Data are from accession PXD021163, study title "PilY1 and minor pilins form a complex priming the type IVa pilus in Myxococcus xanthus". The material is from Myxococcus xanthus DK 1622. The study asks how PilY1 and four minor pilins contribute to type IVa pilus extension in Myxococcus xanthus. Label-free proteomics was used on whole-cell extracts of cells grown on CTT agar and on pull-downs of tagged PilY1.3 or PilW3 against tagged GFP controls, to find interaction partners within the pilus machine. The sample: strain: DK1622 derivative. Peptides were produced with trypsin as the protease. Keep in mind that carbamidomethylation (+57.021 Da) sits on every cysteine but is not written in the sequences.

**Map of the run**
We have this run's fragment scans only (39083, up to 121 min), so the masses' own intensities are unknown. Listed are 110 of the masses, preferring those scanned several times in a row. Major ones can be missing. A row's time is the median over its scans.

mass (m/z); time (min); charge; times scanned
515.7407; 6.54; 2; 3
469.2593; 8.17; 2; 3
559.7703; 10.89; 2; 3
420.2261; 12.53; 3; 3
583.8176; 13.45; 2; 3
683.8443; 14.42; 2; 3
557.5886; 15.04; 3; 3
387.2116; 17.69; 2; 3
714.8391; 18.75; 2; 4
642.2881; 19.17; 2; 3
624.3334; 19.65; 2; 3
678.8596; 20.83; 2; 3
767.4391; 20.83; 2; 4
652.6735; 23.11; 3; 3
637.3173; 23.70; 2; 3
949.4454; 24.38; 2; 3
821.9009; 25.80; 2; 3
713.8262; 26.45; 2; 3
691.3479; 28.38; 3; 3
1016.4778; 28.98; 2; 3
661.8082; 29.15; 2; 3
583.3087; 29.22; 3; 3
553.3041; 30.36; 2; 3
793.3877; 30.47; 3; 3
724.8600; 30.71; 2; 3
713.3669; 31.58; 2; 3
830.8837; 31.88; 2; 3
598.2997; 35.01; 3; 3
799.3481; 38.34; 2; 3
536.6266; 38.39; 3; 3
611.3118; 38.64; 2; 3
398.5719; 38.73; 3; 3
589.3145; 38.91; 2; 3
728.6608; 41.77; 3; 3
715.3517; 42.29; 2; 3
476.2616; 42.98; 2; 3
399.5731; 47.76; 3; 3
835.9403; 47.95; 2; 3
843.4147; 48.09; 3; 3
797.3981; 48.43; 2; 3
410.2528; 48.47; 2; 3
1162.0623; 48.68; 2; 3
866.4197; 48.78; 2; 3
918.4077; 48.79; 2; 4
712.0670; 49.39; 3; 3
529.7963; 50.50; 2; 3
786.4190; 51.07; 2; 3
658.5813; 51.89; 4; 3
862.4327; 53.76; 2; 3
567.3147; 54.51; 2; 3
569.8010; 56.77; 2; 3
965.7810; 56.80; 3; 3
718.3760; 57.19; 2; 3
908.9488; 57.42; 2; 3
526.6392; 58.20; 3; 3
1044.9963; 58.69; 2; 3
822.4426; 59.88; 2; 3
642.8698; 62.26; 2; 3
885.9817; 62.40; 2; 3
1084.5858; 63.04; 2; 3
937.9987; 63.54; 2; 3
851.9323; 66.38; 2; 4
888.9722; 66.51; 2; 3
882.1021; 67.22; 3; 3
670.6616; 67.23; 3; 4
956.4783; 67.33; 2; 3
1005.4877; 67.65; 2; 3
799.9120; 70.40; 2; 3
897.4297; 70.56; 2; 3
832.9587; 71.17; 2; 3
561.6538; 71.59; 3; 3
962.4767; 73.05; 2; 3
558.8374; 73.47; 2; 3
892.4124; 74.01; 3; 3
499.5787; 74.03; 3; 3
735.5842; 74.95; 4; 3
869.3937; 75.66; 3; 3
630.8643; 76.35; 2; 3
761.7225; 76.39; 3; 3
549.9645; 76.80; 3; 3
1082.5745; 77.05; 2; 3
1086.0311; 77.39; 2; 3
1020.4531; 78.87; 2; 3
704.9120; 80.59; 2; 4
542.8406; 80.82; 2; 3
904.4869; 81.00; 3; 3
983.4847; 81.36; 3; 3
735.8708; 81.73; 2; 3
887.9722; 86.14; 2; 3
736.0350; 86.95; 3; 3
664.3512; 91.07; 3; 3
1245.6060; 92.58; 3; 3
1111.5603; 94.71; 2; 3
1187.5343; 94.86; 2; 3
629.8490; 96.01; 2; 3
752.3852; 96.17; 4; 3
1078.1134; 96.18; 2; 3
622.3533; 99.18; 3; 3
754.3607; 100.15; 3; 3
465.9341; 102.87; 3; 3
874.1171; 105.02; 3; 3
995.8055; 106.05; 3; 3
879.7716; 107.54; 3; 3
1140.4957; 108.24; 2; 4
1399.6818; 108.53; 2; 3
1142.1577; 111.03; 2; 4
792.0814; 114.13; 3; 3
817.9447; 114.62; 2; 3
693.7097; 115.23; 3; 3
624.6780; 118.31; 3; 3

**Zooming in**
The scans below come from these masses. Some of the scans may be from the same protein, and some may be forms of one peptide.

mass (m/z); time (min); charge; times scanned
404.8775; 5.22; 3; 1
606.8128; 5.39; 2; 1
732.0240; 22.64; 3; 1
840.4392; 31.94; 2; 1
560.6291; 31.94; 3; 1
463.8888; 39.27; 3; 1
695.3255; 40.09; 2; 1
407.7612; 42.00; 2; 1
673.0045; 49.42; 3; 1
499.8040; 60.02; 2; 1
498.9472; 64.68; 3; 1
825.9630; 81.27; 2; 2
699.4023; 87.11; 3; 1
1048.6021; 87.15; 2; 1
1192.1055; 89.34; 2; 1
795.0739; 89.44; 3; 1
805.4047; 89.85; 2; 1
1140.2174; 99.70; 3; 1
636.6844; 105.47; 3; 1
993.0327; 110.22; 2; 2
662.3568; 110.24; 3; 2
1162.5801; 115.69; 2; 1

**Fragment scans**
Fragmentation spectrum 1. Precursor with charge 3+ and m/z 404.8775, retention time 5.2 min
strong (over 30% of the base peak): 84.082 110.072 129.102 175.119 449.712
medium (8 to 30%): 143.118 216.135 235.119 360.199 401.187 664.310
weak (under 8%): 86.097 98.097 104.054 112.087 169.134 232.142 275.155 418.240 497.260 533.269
Marked peaks:
y(1): 175.119
y(3): 418.240
y(4): 533.269
y(5): 664.310
y(6)^2+: 401.187
y(7)^2+: 449.712
b(2): 216.135
int PH: 235.119
Imm-K-NH3: 84.082
Imm-M: 104.054
Imm-H: 110.072
Imm-R-NH3: 112.087
Best hit: SKVPHMDKDR
P(correct): 0.99

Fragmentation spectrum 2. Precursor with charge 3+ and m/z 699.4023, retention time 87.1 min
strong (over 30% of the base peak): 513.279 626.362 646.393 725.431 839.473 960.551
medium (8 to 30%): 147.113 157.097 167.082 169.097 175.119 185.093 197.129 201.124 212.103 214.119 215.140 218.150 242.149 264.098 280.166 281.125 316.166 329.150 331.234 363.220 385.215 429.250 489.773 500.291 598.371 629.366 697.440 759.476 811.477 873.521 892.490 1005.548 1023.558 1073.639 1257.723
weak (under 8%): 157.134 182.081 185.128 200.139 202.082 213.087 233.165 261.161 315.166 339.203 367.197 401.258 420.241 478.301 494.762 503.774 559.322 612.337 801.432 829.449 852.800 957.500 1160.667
Marked peaks:
y(1): 147.113
y(2): 218.150
y(3): 331.234
y(4): 478.301
y(6): 646.393
y(7): 759.476
y(8): 873.521
y(9): 960.551
y(10): 1073.639
y(11): 1160.667
y(12): 1257.723
y(12)^2+: 629.366
b(4): 513.279
b(5): 626.362
b(6): 725.431
b(6)^2+: 363.220
b(7): 839.473
b(7)^2+: 420.241
b(9): 1023.558
b(11)^2+: 612.337
y(2)-H2O: 200.139
y(2)-NH3: 201.124
b(9)-H2O: 1005.548
b(9)-NH3^2+: 503.774
b(15)-NH3^2+: 801.432
a(5): 598.371
a(6): 697.440
a(7): 811.477
int PS-CO: 157.097
int LA-CO: 157.134
int PS-H2O: 167.082
int PA: 169.097
int PS: 185.093
int LA: 185.128
int SN: 202.082
int NP: 212.103
int VN: 214.119
int FL-CO: 233.165
int QL: 242.149
int FL: 261.161
int LSN: 315.166
int PAF: 316.166
int LPAF: 429.250
Best hit: RVEQLVNPSLSNLPAFLAK
P(correct): 0.99

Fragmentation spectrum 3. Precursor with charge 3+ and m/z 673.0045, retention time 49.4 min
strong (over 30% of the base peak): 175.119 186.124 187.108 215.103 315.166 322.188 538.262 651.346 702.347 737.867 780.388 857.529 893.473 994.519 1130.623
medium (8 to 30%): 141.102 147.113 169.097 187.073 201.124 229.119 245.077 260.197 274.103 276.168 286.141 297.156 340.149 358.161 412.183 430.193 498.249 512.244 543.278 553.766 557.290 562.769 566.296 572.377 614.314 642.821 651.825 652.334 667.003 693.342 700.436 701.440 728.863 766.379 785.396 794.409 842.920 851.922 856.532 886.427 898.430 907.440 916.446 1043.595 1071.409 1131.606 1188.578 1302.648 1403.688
Marked peaks:
y(1): 175.119
y(2): 322.188
y(4): 538.262
y(5): 651.346
y(6): 780.388
y(7): 893.473
y(8): 994.519
y(9)^2+: 566.296
y(12): 1302.648
y(12)^2+: 651.825
y(13): 1403.688
y(13)^2+: 702.347
y(14)^2+: 737.867
y(15)^2+: 794.409
y(16)^2+: 851.922
y(17)^2+: 916.446
b(2): 186.124
b(3): 315.166
b(4): 430.193
b(5): 543.278
b(6): 614.314
b(10): 886.427
b(11)^2+: 512.244
b(12)^2+: 562.769
y(9)-H2O^2+: 557.290
y(12)-H2O^2+: 642.821
y(13)-H2O^2+: 693.342
y(14)-H2O^2+: 728.863
y(16)-H2O^2+: 842.920
y(17)-H2O^2+: 907.440
b(2)-NH3: 169.097
b(3)-H2O: 297.156
b(4)-H2O: 412.183
b(12)-H2O^2+: 553.766
precursor-H2O^3+: 667.003
int LS: 201.124
int DL: 229.119
int ED: 245.077
int EDL-H2O: 340.149
int EDL: 358.161
Best hit: GKEDLATGGGHTLELSEFR
P(correct): 0.99

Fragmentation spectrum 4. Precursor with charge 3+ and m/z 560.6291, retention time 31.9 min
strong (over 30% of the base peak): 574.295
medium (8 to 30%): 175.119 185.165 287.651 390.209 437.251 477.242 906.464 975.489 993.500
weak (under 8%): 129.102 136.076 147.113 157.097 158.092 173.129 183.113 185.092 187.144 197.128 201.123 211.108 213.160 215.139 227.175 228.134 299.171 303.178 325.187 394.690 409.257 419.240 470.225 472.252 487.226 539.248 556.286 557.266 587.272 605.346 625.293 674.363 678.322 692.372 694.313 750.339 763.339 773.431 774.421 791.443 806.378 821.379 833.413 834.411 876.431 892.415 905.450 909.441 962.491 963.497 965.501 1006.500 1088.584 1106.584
Marked peaks:
y(1): 175.119
y(3): 303.178
y(4): 390.209
y(5): 477.242
y(6): 574.295
y(6)^2+: 287.651
b(2): 213.160
b(4): 437.251
b(6): 605.346
b(7): 692.372
b(8): 791.443
b(9): 906.464
b(10): 993.500
b(11): 1106.584
y(1)-NH3: 158.092
y(6)-H2O: 556.286
y(6)-NH3: 557.266
b(4)-H2O: 419.240
b(7)-H2O: 674.363
b(8)-H2O: 773.431
b(10)-H2O: 975.489
a(2): 185.165
a(4): 409.257
a(10): 965.501
int PS-CO: 157.097
int LS-CO: 173.129
int LS-H2O: 183.113
int PS: 185.092
int LS: 201.123
int PASVD: 470.225
Best hit: VLSHPASVDSIPSSAGR
P(correct): 0.99

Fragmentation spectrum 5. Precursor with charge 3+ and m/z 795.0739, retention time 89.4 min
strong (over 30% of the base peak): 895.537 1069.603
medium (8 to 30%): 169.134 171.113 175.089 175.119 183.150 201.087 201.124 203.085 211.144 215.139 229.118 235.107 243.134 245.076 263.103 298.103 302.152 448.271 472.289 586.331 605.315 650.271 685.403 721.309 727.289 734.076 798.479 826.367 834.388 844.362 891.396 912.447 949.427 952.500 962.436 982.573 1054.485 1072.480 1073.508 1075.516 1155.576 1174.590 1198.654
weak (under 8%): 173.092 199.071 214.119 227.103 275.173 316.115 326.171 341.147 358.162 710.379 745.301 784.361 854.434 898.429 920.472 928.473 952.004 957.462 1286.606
Marked peaks:
y(1): 175.119
y(4): 472.289
y(5): 586.331
y(6): 685.403
y(7): 798.479
y(8): 895.537
y(8)^2+: 448.271
y(9): 982.573
y(10): 1069.603
y(11): 1198.654
b(2): 245.076
b(3): 316.115
b(8): 745.301
b(9): 844.362
b(10): 957.462
b(11): 1072.480
b(3)-H2O: 298.103
b(8)-H2O: 727.289
b(9)-H2O: 826.367
b(11)-H2O: 1054.485
int AV: 171.113
int EA-CO: 173.092
int PL-CO: 183.150
int EA: 201.087
int VT: 201.124
int PL: 211.144
int VN: 214.119
int LE-CO: 215.139
int LD: 229.118
int LE: 243.134
int DLE: 358.162
Best hit: EDAAGTEAVLDLESSPLVNPVTR
P(correct): 0.99

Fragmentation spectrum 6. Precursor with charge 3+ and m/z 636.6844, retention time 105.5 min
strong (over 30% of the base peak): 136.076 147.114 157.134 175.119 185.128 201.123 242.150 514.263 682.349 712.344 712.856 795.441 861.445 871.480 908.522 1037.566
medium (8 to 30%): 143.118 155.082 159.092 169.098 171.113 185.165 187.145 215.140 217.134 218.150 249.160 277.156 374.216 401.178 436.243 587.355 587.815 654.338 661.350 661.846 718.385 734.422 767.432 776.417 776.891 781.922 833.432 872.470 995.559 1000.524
Marked peaks:
y(1): 147.114
y(2): 218.150
y(5): 587.355
y(6): 734.422
y(7): 871.480
y(7)^2+: 436.243
y(8): 1000.524
b(3): 401.178
b(4): 514.263
b(6): 682.349
b(7): 795.441
b(8): 908.522
b(9): 1037.566
b(10)^2+: 587.815
b(11)^2+: 661.350
b(13)^2+: 781.922
y(2)-NH3: 201.123
b(15)-H2O^2+: 872.470
int AL-CO: 157.134
int PA: 169.098
int AL: 185.128
int LQ: 242.150
b(11)^2+ iso1: 661.846
Best hit: REDIPALIEHFLQQAK
P(correct): 0.99

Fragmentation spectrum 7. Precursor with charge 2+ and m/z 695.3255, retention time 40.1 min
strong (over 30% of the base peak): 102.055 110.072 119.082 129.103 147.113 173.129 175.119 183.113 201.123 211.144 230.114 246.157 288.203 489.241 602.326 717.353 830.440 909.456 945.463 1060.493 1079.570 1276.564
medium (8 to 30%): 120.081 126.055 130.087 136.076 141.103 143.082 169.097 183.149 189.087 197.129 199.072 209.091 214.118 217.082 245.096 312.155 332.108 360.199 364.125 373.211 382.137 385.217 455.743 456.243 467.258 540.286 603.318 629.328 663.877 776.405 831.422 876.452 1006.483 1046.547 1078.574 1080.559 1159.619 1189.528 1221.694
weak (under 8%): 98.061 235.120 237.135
Marked peaks:
y(1): 147.113
y(9): 909.456
b(3): 382.137
y(1)-H2O: 129.103
y(1)-NH3: 130.087
b(3)-H2O: 364.125
a(1): 102.055
a(2): 217.082
Imm-H: 110.072
Best hit: EDHVSMGMTAALK
P(correct): 0.90

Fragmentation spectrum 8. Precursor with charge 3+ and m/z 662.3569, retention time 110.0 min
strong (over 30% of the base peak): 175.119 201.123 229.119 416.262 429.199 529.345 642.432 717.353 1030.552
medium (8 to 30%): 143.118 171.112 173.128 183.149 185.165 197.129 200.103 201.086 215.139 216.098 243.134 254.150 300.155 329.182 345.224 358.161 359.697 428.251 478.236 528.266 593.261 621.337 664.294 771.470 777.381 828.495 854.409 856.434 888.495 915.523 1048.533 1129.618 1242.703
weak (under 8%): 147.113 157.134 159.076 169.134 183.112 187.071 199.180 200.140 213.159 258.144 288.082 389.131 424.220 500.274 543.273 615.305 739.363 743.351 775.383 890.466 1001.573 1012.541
Marked peaks:
y(1): 175.119
y(3): 345.224
y(4): 416.262
y(5): 529.345
y(6): 642.432
y(7): 771.470
y(8): 828.495
y(9): 915.523
y(10): 1030.552
y(11): 1129.618
y(12): 1242.703
b(2): 229.119
b(3): 358.161
b(4): 429.199
b(5): 528.266
b(6): 615.305
b(7): 743.351
b(8): 856.434
y(10)-H2O: 1012.541
a(2): 201.123
a(5): 500.274
int AV-CO: 143.118
int GE-CO: 159.076
int AV: 171.112
int LV-CO: 185.165
int GE: 187.071
int EA: 201.086
int LV: 213.159
int IE-CO: 215.139
int SQ: 216.098
int IE: 243.134
int AVS: 258.144
int EAV: 300.155
int SQL: 329.182
int DSGE: 389.131
int VSQL: 428.251
Best hit: DIEAVSQLVDSGELLAAVR
P(correct): 0.99

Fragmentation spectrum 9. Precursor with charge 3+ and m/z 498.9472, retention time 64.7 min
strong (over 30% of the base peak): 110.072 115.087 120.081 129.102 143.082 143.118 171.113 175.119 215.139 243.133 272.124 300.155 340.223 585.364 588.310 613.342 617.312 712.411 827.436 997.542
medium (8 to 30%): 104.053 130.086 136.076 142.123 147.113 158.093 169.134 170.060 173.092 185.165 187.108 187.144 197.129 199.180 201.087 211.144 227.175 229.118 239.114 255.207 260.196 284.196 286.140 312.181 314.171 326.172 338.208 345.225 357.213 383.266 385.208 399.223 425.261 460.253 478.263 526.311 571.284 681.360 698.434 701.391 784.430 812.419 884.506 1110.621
Marked peaks:
y(1): 175.119
y(2): 312.181
y(3): 425.261
y(4): 526.311
y(5): 613.342
y(6): 712.411
y(7): 827.436
y(9): 997.542
y(10): 1110.621
b(2): 143.082
b(3): 272.124
b(4): 385.208
y(1)-NH3: 158.093
a(2): 115.087
a(4): 357.213
int LLG: 284.196
int GID: 286.140
int AEL: 314.171
int LGID: 399.223
Imm-H: 110.072
Best hit: AAELLGIDVSTIHR
P(correct): 0.99

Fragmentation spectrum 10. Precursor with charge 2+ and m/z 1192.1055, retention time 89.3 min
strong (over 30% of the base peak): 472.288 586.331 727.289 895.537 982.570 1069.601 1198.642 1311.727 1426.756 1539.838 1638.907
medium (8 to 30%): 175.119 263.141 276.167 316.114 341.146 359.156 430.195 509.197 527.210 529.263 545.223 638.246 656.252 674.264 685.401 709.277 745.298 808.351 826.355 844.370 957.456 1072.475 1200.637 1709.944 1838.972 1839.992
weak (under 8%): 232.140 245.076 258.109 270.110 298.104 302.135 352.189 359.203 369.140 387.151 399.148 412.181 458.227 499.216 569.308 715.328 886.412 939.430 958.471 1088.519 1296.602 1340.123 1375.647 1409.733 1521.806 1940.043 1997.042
The same neutral mass as scan 5, in a different charge state and at about the same time. The peaks in common include that scan's y(1), y(4), y(5), y(6), y(8), y(9), y(10) and y(11).
Marked peaks:
y(1): 175.119
y(2): 276.167
y(4): 472.288
y(5): 586.331
y(6): 685.401
y(8): 895.537
y(9): 982.570
y(10): 1069.601
y(11): 1198.642
y(12): 1311.727
y(13): 1426.756
y(14): 1539.838
y(15): 1638.907
y(16): 1709.944
y(17): 1838.972
y(18): 1940.043
y(19): 1997.042
b(2): 245.076
b(3): 316.114
b(4): 387.151
b(6): 545.223
b(7): 674.264
b(8): 745.298
b(9): 844.370
b(10): 957.456
b(11): 1072.475
y(5)-NH3: 569.308
y(13)-NH3: 1409.733
b(3)-H2O: 298.104
b(4)-H2O: 369.140
b(6)-H2O: 527.210
b(7)-H2O: 656.252
b(8)-H2O: 727.289
b(9)-H2O: 826.355
b(13)-H2O: 1296.602
a(4): 359.156
int DAA: 258.109
int TEA: 302.135
Best hit: EDAAGTEAVLDLESSPLVNPVTR
P(correct): 0.99

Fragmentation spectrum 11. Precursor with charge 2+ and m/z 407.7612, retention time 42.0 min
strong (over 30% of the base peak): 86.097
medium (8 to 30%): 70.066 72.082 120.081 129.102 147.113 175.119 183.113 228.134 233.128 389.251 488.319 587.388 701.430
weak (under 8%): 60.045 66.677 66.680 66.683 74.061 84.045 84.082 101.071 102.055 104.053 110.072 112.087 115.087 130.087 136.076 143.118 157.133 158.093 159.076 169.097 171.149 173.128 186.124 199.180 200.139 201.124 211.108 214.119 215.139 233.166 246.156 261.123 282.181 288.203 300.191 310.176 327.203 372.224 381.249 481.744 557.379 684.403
Marked peaks:
y(1): 175.119
y(2): 288.203
y(3): 389.251
y(4): 488.319
y(5): 587.388
y(6): 701.430
b(2): 228.134
b(3): 327.203
y(1)-NH3: 158.093
y(3)-NH3: 372.224
y(6)-NH3: 684.403
b(2)-NH3: 211.108
b(3)-NH3: 310.176
a(2): 200.139
int VT-CO: 173.128
int VT-H2O: 183.113
int NV-CO: 186.124
int VT: 201.124
int NV: 214.119
int TL: 215.139
int VVT-H2O: 282.181
int VVT: 300.191
Imm-V: 72.082
Imm-T: 74.061
Imm-L/I: 86.097
Imm-R-NH3: 112.087
Best hit: LNVVTLR
P(correct): 0.99

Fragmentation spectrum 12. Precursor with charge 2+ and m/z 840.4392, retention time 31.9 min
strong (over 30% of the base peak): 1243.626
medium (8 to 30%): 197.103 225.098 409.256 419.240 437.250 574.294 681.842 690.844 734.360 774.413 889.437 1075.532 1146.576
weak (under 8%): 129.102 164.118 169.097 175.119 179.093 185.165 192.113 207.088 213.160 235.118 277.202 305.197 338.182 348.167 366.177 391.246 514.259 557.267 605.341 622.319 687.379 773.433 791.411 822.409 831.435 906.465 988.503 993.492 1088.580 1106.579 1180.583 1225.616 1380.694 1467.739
Same neutral mass as scan 4, at another charge and at about the same time. Recurring here: that scan's b(2), b(4), b(6), b(9), b(10), b(11), y(1) and y(6).
Marked peaks:
y(1): 175.119
y(6): 574.294
y(7): 687.379
y(8): 774.413
y(9): 889.437
y(10): 988.503
y(11): 1075.532
y(12): 1146.576
y(13): 1243.626
y(13)^2+: 622.319
y(14): 1380.694
y(14)^2+: 690.844
y(15): 1467.739
y(15)^2+: 734.360
b(2): 213.160
b(4): 437.250
b(6): 605.341
b(9): 906.465
b(10): 993.492
b(11): 1106.579
y(6)-NH3: 557.267
y(13)-H2O: 1225.616
y(14)-H2O^2+: 681.842
b(4)-H2O: 419.240
b(8)-H2O: 773.433
b(11)-H2O: 1088.580
a(2): 185.165
a(4): 409.256
precursor-H2O^2+: 831.435
int PA: 169.097
int SH-CO: 197.103
int SH-H2O: 207.088
int SH: 225.098
int HP: 235.118
int LSH: 338.182
Best hit: VLSHPASVDSIPSSAGR
P(correct): 0.99

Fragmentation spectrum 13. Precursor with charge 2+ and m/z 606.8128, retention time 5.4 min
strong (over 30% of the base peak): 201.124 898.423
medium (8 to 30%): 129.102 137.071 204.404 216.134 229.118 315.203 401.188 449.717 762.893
The same neutral mass as scan 1, in a different charge state and at about the same time. The peaks in common include that scan's b(2), y(6)^2+ and y(7)^2+.
Marked peaks:
y(6)^2+: 401.188
y(7): 898.423
y(7)^2+: 449.717
b(2): 216.134
b(3): 315.203
Best hit: SKVPHMDKDR
P(correct): 0.90

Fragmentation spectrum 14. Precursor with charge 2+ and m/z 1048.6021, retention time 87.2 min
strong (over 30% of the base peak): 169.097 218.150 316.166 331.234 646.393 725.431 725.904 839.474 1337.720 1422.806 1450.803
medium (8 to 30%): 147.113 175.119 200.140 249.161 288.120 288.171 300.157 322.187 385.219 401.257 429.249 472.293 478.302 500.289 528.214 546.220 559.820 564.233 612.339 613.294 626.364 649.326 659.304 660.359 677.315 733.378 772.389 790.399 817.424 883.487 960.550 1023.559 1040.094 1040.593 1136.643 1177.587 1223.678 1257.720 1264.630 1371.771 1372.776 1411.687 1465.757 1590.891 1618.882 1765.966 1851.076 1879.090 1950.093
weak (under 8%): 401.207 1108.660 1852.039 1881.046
Same neutral mass as scan 2, in a different charge state and at about the same time. Shared peaks include that scan's b(11)^2+, y(1), y(2), y(3), y(4), y(6), y(9) and y(12).
Marked peaks:
y(1): 147.113
y(2): 218.150
y(3): 331.234
y(4): 478.302
y(6): 646.393
y(9): 960.550
y(12): 1257.720
y(13): 1371.771
b(3): 385.219
b(5): 626.364
b(6): 725.431
b(7): 839.474
b(9): 1023.559
b(10): 1136.643
b(11): 1223.678
b(11)^2+: 612.339
b(12): 1337.720
b(13): 1450.803
b(13)^2+: 725.904
b(15): 1618.882
b(16): 1765.966
b(16)^2+: 883.487
b(18): 1950.093
y(2)-H2O: 200.140
b(10)-H2O^2+: 559.820
b(12)-H2O^2+: 660.359
a(13): 1422.806
a(15): 1590.891
precursor-NH3^2+: 1040.094
int PA: 169.097
int PAF: 316.166
int LPAF: 429.249
int PAFLA: 500.289
precursor-NH3^2+ iso1: 1040.593
y(13) iso1: 1372.776
Best hit: RVEQLVNPSLSNLPAFLAK
P(correct): 0.99

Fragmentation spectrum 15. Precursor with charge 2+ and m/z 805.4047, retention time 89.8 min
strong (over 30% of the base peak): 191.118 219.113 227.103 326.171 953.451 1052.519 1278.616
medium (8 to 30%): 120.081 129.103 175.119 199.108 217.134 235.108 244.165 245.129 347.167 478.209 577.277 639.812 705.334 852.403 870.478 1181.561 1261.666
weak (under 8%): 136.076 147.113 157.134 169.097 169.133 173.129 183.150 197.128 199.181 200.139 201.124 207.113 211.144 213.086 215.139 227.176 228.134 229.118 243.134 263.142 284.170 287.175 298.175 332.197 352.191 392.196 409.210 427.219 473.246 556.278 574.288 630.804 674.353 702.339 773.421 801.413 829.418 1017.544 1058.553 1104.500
Marked peaks:
y(1): 175.119
y(3): 347.167
y(4): 478.209
y(5): 577.277
y(6): 705.334
y(7): 852.403
y(8): 953.451
y(9): 1052.519
y(10): 1181.561
y(11): 1278.616
y(11)^2+: 639.812
b(2): 219.113
b(3): 332.197
y(11)-H2O^2+: 630.804
a(2): 191.118
int VT-CO: 173.129
int IP-CO: 183.150
int PE-CO: 199.108
int QV-CO: 200.139
int VT: 201.124
int IP: 211.144
int PE: 227.103
int QV: 228.134
int EV: 229.118
int PEV: 326.171
int PEVT: 427.219
int PEVTF: 574.288
Imm-F: 120.081
Best hit: AFIPEVTFQVMGDR
P(correct): 0.99

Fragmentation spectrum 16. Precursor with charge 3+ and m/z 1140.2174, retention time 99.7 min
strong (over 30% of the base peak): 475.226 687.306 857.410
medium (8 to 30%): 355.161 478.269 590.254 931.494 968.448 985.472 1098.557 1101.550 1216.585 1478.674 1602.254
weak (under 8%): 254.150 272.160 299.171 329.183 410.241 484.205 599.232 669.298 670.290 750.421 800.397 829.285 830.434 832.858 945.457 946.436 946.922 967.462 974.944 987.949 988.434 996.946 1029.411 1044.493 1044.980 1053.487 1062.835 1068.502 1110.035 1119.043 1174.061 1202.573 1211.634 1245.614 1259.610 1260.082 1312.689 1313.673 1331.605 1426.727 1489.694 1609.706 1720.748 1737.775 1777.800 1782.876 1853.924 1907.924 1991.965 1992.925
Marked peaks: nothing assigned
Best hit: unknown
Part of the spectrum fits: LSAVGLQMFDDGVDLQADLDR (2+, m/z 1139.55): b(3) 272.160, y(7) 830.434, y(10) 1101.550, y(11) 1216.585, y(12) 1331.605, y(13) 1478.674, y(14) 1609.706, y(15) 1737.775

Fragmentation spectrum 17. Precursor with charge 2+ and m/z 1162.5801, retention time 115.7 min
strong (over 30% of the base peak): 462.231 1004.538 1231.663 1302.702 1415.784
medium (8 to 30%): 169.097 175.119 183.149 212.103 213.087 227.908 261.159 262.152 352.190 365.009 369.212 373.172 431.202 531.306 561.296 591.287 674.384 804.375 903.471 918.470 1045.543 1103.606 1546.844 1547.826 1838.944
Marked peaks:
y(1): 175.119
y(2): 262.152
y(4): 462.231
y(5): 561.296
y(6): 674.384
y(10): 1004.538
y(11): 1103.606
y(12): 1231.663
y(13): 1302.702
y(14): 1415.784
b(4): 373.172
Best hit: N[Deamidated]SGLNSGFMIAQVTSAALVAESR
P(correct): 0.85

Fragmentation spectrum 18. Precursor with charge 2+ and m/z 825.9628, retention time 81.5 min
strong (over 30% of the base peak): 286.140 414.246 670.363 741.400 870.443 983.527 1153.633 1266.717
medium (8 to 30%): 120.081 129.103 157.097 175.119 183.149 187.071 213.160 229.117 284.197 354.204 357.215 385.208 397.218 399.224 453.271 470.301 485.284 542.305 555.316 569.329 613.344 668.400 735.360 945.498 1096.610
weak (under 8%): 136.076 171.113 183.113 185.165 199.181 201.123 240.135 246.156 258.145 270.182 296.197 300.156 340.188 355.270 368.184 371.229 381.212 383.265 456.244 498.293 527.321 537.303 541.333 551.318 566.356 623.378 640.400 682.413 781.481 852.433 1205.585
Marked peaks:
y(1): 175.119
y(2): 246.156
y(4): 414.246
y(5): 485.284
y(6): 542.305
y(7): 613.344
y(8): 670.363
y(9): 741.400
y(10): 870.443
y(11): 983.527
y(12): 1096.610
y(13): 1153.633
y(14): 1266.717
b(2): 157.097
b(3): 286.140
b(4): 385.208
b(5): 498.293
b(6): 555.316
b(7): 668.400
b(8): 781.481
y(4)-NH3: 397.218
y(10)-H2O: 852.433
b(6)-H2O: 537.303
a(2): 129.103
a(3): 258.145
a(4): 357.215
a(5): 470.301
a(6): 527.321
a(7): 640.400
int LG: 171.113
int VL-CO: 185.165
int GE: 187.071
int EV-CO: 201.123
int VL: 213.160
int EV: 229.117
int APA: 240.135
int VLG: 270.182
int LGL: 284.197
int VLGL: 383.265
int GEVL: 399.224
Best hit: VGEVLGLLEAGAGAPAAR
P(correct): 0.90

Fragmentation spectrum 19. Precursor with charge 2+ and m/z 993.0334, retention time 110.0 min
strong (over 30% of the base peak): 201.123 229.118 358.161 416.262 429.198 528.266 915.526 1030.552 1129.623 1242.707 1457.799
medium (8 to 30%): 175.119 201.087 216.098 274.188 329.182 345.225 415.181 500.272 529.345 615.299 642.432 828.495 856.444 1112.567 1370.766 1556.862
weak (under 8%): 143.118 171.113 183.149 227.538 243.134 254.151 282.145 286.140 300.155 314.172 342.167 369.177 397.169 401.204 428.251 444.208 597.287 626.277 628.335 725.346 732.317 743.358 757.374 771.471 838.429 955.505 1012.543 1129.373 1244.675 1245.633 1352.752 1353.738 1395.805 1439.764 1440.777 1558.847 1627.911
Same neutral mass as scan 8, at another charge and at about the same time. The peaks in common include that scan's y(5), y(6), y(7), y(8), y(9), y(10), y(11) and y(12).
Marked peaks:
y(1): 175.119
y(2): 274.188
y(3): 345.225
y(4): 416.262
y(5): 529.345
y(6): 642.432
y(7): 771.471
y(8): 828.495
y(9): 915.526
y(10): 1030.552
y(11): 1129.623
y(12): 1242.707
y(13): 1370.766
y(14): 1457.799
y(15): 1556.862
y(16): 1627.911
b(2): 229.118
b(3): 358.161
b(4): 429.198
b(5): 528.266
b(6): 615.299
b(7): 743.358
b(8): 856.444
b(9): 955.505
y(10)-H2O: 1012.543
y(13)-H2O: 1352.752
y(13)-NH3: 1353.738
y(14)-NH3: 1440.777
b(6)-H2O: 597.287
b(7)-H2O: 725.346
b(8)-H2O: 838.429
a(2): 201.123
a(4): 401.204
a(5): 500.272
int AV-CO: 143.118
int AV: 171.113
int EA: 201.087
int SQ: 216.098
int IE: 243.134
int EAV-H2O: 282.145
int EAV: 300.155
int IEA: 314.172
int SQL: 329.182
int VSQL: 428.251
Best hit: DIEAVSQLVDSGELLAAVR
P(correct): 0.99

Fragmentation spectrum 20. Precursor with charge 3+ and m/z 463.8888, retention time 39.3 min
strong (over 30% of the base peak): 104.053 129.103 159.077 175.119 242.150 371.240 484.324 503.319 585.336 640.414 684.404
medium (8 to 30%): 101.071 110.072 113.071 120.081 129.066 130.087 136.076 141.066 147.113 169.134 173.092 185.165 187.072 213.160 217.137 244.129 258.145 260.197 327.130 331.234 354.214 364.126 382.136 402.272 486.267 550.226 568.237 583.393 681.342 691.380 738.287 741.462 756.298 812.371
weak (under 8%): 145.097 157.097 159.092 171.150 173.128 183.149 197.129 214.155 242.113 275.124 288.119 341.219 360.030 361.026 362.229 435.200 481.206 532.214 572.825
Marked peaks:
y(1): 147.113
y(2): 260.197
y(3): 331.234
y(4): 402.272
y(5): 503.319
y(7): 691.380
b(3): 382.136
b(4): 481.206
b(5): 568.237
b(7): 756.298
y(1)-H2O: 129.103
y(1)-NH3: 130.087
b(3)-H2O: 364.126
b(5)-H2O: 550.226
b(7)-H2O: 738.287
int TAA: 244.129
Imm-M: 104.053
Imm-H: 110.072
Best hit: EDHVSMGMTAALK
P(correct): 0.99
Probable second peptide in the scan: DATGVLPVR (2+, m/z 464.27): y(1) 175.119, b(2) 187.072, b(3) 288.119, y(3) 371.240, y(4) 484.324, y(5) 583.393, y(6) 640.414, y(7) 741.462

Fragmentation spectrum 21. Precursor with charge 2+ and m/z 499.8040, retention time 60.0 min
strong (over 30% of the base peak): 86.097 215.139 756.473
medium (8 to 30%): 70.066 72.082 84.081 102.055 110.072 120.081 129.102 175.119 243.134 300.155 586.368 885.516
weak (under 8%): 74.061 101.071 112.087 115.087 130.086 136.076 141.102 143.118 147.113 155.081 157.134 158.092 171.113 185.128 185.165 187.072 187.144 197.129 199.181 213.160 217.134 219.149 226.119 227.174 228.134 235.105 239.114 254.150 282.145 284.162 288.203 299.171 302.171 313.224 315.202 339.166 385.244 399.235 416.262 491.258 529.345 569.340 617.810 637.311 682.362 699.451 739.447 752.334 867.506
Marked peaks:
y(1): 175.119
y(2): 288.203
y(3): 416.262
y(4): 529.345
y(5): 586.368
y(6): 699.451
y(7): 756.473
y(8): 885.516
b(2): 243.134
b(3): 300.155
y(1)-NH3: 158.092
y(3)-NH3: 399.235
y(5)-NH3: 569.340
y(7)-NH3: 739.447
y(8)-H2O: 867.506
b(3)-H2O: 282.145
a(2): 215.139
int GL-CO: 143.118
int GL: 171.113
int EG: 187.072
int GLG: 228.134
int GLQ: 299.171
Imm-L/I: 86.097
Imm-Q: 101.071
Imm-E: 102.055
Imm-R-NH3: 112.087
Best hit: LEGLGLQLR
P(correct): 0.99

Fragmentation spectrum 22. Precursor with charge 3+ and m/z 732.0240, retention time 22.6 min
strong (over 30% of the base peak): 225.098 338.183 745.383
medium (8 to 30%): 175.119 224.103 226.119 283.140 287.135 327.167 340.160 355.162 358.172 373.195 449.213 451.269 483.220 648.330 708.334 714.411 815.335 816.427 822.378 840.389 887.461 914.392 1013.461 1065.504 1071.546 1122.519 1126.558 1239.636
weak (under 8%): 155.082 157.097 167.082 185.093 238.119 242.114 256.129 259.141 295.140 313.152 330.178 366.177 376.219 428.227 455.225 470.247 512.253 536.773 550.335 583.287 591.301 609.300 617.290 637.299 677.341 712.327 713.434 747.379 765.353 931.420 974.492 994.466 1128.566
Marked peaks: nothing assigned
Best hit: unknown

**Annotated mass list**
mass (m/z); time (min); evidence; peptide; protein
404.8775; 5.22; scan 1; SKVPHMDKDR; hutH
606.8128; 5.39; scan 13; SKVPHMDKDR; hutH
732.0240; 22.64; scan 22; no label; -
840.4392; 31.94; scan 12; VLSHPASVDSIPSSAGR; hutH
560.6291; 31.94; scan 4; VLSHPASVDSIPSSAGR; hutH
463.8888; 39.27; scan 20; EDHVSMGMTAALK; hutH
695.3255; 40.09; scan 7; EDHVSMGMTAALK; hutH
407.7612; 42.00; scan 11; LNVVTLR; Sigma-54 dependent DNA-binding response regulator (Q1D3M5)
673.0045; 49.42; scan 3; GKEDLATGGGHTLELSEFR; Uncharacterized protein (Q1D5Y0)
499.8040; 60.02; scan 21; LEGLGLQLR; Uncharacterized protein (Q1D5Y0)
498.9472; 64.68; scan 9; AAELLGIDVSTIHR; Sigma-54 dependent DNA-binding response regulator (Q1D3M5)
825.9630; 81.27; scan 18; VGEVLGLLEAGAGAPAAR; -
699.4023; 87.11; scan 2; RVEQLVNPSLSNLPAFLAK; hutH
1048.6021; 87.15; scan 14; RVEQLVNPSLSNLPAFLAK; hutH
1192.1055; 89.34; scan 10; EDAAGTEAVLDLESSPLVNPVTR; Uncharacterized protein (Q1D5Y0)
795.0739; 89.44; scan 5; EDAAGTEAVLDLESSPLVNPVTR; Uncharacterized protein (Q1D5Y0)
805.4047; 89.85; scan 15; AFIPEVTFQVMGDR; Uncharacterized protein (Q1D5Y0)
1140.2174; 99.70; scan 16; no label; -
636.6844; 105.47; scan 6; REDIPALIEHFLQQAK; Sigma-54 dependent DNA-binding response regulator (Q1D3M5)
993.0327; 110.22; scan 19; DIEAVSQLVDSGELLAAVR; hutH
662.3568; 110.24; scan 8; DIEAVSQLVDSGELLAAVR; hutH
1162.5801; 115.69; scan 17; N[Deamidated]SGLNSGFMIAQVTSAALVAESR; hutH

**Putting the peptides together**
- Scans 1, 2, 4, 7, 8, 12, 13, 14, 17, 19 and 20: 6 peptides of Histidine ammonia-lyase (hutH, Q1D6R1). These scans cover residues 357-428, 472-481 and 486-504 of its 508 residues.
- Scans 3, 5, 10, 15 and 21: 4 peptides of Uncharacterized protein (MXAN_3761, Q1D5Y0). These scans cover residues 7-52 and 145-163 of its 288 residues.
- Scans 6, 9 and 11: 3 peptides of Sigma-54 dependent DNA-binding response regulator (MXAN_4580, Q1D3M5). These scans cover residues 306-312, 320-335 and 434-447 of its 457 residues.